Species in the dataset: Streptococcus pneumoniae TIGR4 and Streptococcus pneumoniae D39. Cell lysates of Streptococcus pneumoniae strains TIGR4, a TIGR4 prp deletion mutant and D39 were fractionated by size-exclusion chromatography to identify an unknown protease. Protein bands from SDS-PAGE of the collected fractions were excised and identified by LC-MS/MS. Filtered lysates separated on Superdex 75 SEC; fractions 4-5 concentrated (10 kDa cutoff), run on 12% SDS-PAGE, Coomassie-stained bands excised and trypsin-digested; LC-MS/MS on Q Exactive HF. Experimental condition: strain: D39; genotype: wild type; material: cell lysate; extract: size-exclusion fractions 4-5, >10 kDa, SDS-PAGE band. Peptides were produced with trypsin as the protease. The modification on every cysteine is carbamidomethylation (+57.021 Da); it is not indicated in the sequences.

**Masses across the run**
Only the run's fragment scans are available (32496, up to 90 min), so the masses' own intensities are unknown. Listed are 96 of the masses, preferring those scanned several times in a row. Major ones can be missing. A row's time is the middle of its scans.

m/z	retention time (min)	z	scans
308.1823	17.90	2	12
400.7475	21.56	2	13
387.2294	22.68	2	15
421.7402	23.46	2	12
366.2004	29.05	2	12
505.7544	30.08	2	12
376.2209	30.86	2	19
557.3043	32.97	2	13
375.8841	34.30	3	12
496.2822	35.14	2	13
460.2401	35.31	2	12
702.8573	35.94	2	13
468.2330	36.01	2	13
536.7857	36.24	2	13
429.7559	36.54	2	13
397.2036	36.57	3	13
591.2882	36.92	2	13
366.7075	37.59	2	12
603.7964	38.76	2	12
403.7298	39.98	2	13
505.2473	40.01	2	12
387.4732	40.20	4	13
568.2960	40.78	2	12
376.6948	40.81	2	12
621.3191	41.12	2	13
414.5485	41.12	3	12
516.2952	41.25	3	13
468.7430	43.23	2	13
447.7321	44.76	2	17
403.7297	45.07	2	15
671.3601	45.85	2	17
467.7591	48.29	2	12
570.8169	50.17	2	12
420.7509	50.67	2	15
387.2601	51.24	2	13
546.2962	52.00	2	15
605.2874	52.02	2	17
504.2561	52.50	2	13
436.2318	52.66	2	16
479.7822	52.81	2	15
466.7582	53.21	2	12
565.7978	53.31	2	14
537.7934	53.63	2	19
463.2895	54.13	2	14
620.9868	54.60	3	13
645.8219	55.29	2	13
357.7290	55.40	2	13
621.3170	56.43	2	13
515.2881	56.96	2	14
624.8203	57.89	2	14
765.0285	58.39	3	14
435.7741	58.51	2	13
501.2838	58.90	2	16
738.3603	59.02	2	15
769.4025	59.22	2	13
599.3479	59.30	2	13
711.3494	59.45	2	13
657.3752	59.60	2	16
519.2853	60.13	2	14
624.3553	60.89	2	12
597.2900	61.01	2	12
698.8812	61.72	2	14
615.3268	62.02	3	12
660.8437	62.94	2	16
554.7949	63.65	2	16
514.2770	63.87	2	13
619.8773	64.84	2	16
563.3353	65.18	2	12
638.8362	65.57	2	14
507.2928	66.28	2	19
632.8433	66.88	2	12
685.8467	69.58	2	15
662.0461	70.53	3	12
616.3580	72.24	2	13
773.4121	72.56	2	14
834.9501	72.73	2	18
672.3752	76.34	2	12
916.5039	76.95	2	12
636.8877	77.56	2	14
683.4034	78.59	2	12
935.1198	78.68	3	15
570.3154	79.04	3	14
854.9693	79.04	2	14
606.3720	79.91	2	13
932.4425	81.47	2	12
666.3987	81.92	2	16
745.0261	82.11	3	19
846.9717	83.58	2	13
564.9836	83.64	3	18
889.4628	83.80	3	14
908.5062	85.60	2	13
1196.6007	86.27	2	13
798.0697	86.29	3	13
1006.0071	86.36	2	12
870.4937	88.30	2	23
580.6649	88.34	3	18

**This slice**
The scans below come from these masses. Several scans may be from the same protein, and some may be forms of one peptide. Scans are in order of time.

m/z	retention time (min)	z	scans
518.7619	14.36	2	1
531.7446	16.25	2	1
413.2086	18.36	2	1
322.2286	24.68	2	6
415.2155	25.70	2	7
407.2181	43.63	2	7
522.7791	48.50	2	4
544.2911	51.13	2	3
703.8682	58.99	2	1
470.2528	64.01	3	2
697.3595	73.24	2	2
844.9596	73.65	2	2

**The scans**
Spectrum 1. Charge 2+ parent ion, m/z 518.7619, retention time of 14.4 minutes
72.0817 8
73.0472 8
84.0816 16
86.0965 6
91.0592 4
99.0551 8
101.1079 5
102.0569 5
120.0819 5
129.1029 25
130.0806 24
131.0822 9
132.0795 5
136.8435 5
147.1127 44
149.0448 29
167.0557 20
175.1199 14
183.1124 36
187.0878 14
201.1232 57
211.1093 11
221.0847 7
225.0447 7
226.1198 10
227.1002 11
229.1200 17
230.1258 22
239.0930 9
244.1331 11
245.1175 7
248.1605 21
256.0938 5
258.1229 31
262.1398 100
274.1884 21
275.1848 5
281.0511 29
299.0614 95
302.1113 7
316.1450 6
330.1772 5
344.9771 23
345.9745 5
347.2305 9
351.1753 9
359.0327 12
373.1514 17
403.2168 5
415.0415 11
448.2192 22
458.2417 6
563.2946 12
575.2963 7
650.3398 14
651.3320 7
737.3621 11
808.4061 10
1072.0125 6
Fragment assignments:
- 147.11: y1+
- 248.16: y2+
- 347.23: y3+
- 563.29: y5+
- 650.34: y6+
- 737.36: y7+
- 808.41: y8+
- 229.12: b2+
- 129.10: y1-H2O+
- 211.11: b2-H2O+
- 102.06: a1+
- 201.12: a2+
- 72.08: imm. V
- 84.08: imm. K-NH3
- 101.11: imm. K
Shortlist:
1) EVASSSEVTK (99%)

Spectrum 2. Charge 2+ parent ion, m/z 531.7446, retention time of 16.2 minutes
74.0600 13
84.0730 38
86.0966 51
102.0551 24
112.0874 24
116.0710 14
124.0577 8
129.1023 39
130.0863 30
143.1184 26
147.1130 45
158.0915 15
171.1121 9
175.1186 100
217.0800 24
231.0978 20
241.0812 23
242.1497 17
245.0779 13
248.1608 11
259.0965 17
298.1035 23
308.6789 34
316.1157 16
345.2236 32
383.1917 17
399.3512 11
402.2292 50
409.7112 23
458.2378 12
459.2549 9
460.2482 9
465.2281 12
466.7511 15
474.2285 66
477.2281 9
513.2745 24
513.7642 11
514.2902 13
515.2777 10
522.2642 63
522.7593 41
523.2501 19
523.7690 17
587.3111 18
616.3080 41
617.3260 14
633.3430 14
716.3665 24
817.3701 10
Fragment assignments:
- 175.12: y1+
- 345.22: y3+
- 460.25: y4+
- 308.68: y5++
- 409.71: y7++
- 474.23: y8++
- 245.08: b2+
- 158.09: y1-NH3+
- 465.23: y8-H2O++
- 217.08: a2+
- 86.10: imm. L/I
- 102.06: imm. E
- 112.09: imm. R-NH3
Shortlist:
1) DESDRDGLR (98%)

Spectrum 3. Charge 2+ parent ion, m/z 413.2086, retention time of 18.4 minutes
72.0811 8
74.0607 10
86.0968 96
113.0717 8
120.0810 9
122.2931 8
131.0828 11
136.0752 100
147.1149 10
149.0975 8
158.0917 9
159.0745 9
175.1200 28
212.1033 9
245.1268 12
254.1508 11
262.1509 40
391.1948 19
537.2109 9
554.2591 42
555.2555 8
Fragment assignments:
- 175.12: y1+
- 262.15: y2+
- 391.19: y3+
- 554.26: y4+
- 159.07: b2+
- 158.09: y1-NH3+
- 245.13: y2-NH3+
- 254.15: b3-H2O+
- 131.08: a2+
- 74.06: imm. T
- 86.10: imm. L/I
- 136.08: imm. Y
Shortlist:
1) GTIYESR (99%)

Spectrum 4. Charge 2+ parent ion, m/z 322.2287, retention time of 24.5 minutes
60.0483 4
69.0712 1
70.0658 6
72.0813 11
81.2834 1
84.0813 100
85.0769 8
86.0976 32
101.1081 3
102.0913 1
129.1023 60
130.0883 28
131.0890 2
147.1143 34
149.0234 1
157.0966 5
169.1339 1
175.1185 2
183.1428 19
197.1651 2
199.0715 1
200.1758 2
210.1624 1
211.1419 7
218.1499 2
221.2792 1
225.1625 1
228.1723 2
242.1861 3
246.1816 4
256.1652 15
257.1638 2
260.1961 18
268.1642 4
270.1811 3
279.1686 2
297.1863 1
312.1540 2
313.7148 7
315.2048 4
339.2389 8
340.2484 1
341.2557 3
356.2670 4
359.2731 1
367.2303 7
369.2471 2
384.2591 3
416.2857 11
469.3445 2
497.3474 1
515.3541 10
Fragment assignments: no assignments
Shortlist: unidentified

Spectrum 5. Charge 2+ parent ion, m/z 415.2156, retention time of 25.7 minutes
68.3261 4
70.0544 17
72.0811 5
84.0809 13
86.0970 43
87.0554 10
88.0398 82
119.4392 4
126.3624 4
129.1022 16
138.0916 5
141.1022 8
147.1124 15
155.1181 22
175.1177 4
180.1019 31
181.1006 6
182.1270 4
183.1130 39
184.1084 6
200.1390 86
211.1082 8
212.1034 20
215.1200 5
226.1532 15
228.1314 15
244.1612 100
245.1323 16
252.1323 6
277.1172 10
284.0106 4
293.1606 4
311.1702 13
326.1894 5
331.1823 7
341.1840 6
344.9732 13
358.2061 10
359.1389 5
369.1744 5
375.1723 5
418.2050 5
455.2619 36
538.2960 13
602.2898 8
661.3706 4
Fragment assignments:
- 147.11: y1+
- 244.16: y2+
- 358.21: y3+
- 455.26: y4+
- 602.29: y5+
- 228.13: b2+
- 375.17: b3+
- 129.10: y1-H2O+
- 226.15: y2-H2O+
- 341.18: y3-NH3+
- 538.30: y5-CH4SO+
- 211.11: b2-NH3+
- 311.17: b3-CH4SO+
- 87.06: a1+
- 200.14: a2+
- 184.11: int PN-CO
- 212.10: int PN
- 359.14: int M[+15.9949]PN
- 84.08: imm. K-NH3
- 86.10: imm. L/I
Shortlist:
1) NLM[+15.9949]PNPK (99%)

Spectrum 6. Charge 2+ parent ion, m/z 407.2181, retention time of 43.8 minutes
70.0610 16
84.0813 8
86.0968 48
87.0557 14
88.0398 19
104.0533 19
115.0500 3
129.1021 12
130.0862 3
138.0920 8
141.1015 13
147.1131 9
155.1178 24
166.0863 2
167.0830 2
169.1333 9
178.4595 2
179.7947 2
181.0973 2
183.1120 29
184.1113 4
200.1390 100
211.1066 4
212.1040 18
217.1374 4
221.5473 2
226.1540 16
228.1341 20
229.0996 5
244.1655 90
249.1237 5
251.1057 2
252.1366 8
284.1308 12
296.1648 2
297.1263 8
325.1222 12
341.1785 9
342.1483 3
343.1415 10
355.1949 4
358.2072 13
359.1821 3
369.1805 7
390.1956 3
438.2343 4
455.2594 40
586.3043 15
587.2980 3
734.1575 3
Relative to scan 5, the neutral mass is about 16.00 Da lighter. Recurring here: that scan's b2+, y1+, y2+, y3+ and y4+. Moved by the same mass: that scan's y5+ to 586.30.
Fragment assignments:
- 147.11: y1+
- 244.17: y2+
- 358.21: y3+
- 455.26: y4+
- 586.30: y5+
- 228.13: b2+
- 129.10: y1-H2O+
- 130.09: y1-NH3+
- 226.15: y2-H2O+
- 341.18: y3-NH3+
- 438.23: y4-NH3+
- 211.11: b2-NH3+
- 342.15: b3-NH3+
- 87.06: a1+
- 200.14: a2+
- 212.10: int PN
- 229.10: int MP
- 343.14: int MPN
- 84.08: imm. K-NH3
- 86.10: imm. L/I
- 104.05: imm. M
Shortlist:
1) NLMPNPK (99%)

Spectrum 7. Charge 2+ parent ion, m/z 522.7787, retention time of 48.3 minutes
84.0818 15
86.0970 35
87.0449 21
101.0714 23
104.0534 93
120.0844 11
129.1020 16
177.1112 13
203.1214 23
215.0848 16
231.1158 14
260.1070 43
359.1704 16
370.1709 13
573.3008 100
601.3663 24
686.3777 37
Fragment assignments:
- 573.30: y6+
- 686.38: y7+
- 260.11: b3+
- 359.17: b4+
- 129.10: y1-H2O+
- 101.07: a2+
- 203.12: int MV-CO
- 231.12: int MV
- 370.17: int PNGT
- 84.08: imm. K-NH3
- 86.10: imm. L/I
- 104.05: imm. M
Shortlist:
1) GAMVLPNGTGK (90%)

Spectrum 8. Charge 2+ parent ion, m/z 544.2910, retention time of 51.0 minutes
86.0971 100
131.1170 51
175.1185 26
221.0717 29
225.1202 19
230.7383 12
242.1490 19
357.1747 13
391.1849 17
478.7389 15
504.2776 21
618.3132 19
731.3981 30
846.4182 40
Fragment assignments:
- 175.12: y1+
- 391.18: y3+
- 504.28: y4+
- 618.31: y5+
- 731.40: y6+
- 846.42: y7+
- 242.15: b2+
- 357.17: b3+
- 478.74: y8-H2O++
- 225.12: b2-NH3+
- 86.10: imm. L/I
Shortlist:
1) LQDLNLSER (99%)

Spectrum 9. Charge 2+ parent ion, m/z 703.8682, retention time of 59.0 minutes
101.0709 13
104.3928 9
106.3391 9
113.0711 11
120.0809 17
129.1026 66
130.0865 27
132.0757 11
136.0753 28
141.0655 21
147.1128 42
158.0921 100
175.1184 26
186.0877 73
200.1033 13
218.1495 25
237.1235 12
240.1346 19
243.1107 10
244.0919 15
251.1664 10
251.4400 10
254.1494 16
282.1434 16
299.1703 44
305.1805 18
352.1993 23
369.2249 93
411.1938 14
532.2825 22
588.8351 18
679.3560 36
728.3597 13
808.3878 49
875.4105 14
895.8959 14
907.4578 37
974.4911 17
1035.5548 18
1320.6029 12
Fragment assignments:
- 147.11: y1+
- 218.15: y2+
- 305.18: y3+
- 588.84: y10++
- 728.36: b6+
- 875.41: b7+
- 974.49: b8+
- 129.10: y1-H2O+
- 130.09: y1-NH3+
- 101.07: imm. Q
- 120.08: imm. F
Shortlist:
1) DDDRLIFVQSAK (99%)
Probable co-eluting peptide: NAIANQDTEDKVEFYPPR [z=3] - y1+ 175.12, b2+ 186.09, b3+ 299.17, y3+ 369.22, y4+ 532.28, y5+ 679.36, y8+ 1035.55

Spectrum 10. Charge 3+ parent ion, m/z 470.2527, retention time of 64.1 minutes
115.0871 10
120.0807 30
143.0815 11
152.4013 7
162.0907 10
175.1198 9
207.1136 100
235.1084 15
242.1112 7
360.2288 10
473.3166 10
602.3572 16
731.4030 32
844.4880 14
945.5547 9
Fragment assignments:
- 175.12: y1+
- 360.23: y3+
- 473.32: y4+
- 602.36: y5+
- 731.40: y6+
- 844.49: y7+
- 945.55: y8+
- 235.11: b2+
- 207.11: a2+
- 115.09: int AA-CO
- 143.08: int AA
- 120.08: imm. F
Shortlist:
1) SFAASTLEEIGKR (99%)

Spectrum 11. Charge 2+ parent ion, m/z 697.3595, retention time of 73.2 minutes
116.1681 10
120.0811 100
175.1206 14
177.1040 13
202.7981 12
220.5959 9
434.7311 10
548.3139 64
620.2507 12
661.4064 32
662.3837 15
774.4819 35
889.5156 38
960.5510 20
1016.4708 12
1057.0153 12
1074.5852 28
Fragment assignments:
- 175.12: y1+
- 548.31: y4+
- 661.41: y5+
- 774.48: y6+
- 889.52: y7+
- 960.55: y8+
- 1074.59: y10+
- 177.10: a2+
- 120.08: imm. F
Shortlist:
1) FGDGGADILPLYR (99%)

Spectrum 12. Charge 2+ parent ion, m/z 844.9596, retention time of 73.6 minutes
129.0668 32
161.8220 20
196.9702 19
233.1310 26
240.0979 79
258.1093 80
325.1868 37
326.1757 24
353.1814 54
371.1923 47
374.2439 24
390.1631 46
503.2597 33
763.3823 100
Fragment assignments:
- 374.24: y3+
- 503.26: y8++
- 258.11: b2+
- 371.19: b3+
- 240.10: b2-H2O+
- 353.18: b3-H2O+
- 390.16: int PYE
Shortlist:
1) EQIVITEIPYEINK (85%)

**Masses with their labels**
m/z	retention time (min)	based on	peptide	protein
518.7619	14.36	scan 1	EVASSSEVTK	LysM domain protein (A0A0H2ZNC4)
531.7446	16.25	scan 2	DESDRDGLR	parC
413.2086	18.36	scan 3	GTIYESR	parC
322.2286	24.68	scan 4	unknown	-
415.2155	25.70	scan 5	NLM[+15.9949]PNPK	rplA
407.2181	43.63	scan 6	NLMPNPK	rplA
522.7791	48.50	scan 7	GAMVLPNGTGK	rplA
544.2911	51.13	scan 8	LQDLNLSER	parC
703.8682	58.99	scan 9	DDDRLIFVQSAK	parC
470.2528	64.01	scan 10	SFAASTLEEIGKR	parC
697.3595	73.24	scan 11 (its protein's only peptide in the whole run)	FGDGGADILPLYR	nadE (rests on one peptide)
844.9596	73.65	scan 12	EQIVITEIPYEINK	a variant or close relative of parC

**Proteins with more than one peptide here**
- Scans 2, 3, 8, 9, 10 and 12: 6 peptides of DNA topoisomerase 4 subunit A (parC, P72525) or of its close relatives.
- Scans 5, 6 and 7: 2 peptides of Large ribosomal subunit protein uL1 (rplA, Q04LP6). These scans cover residues 61-71 and 135-141 of its 229 residues.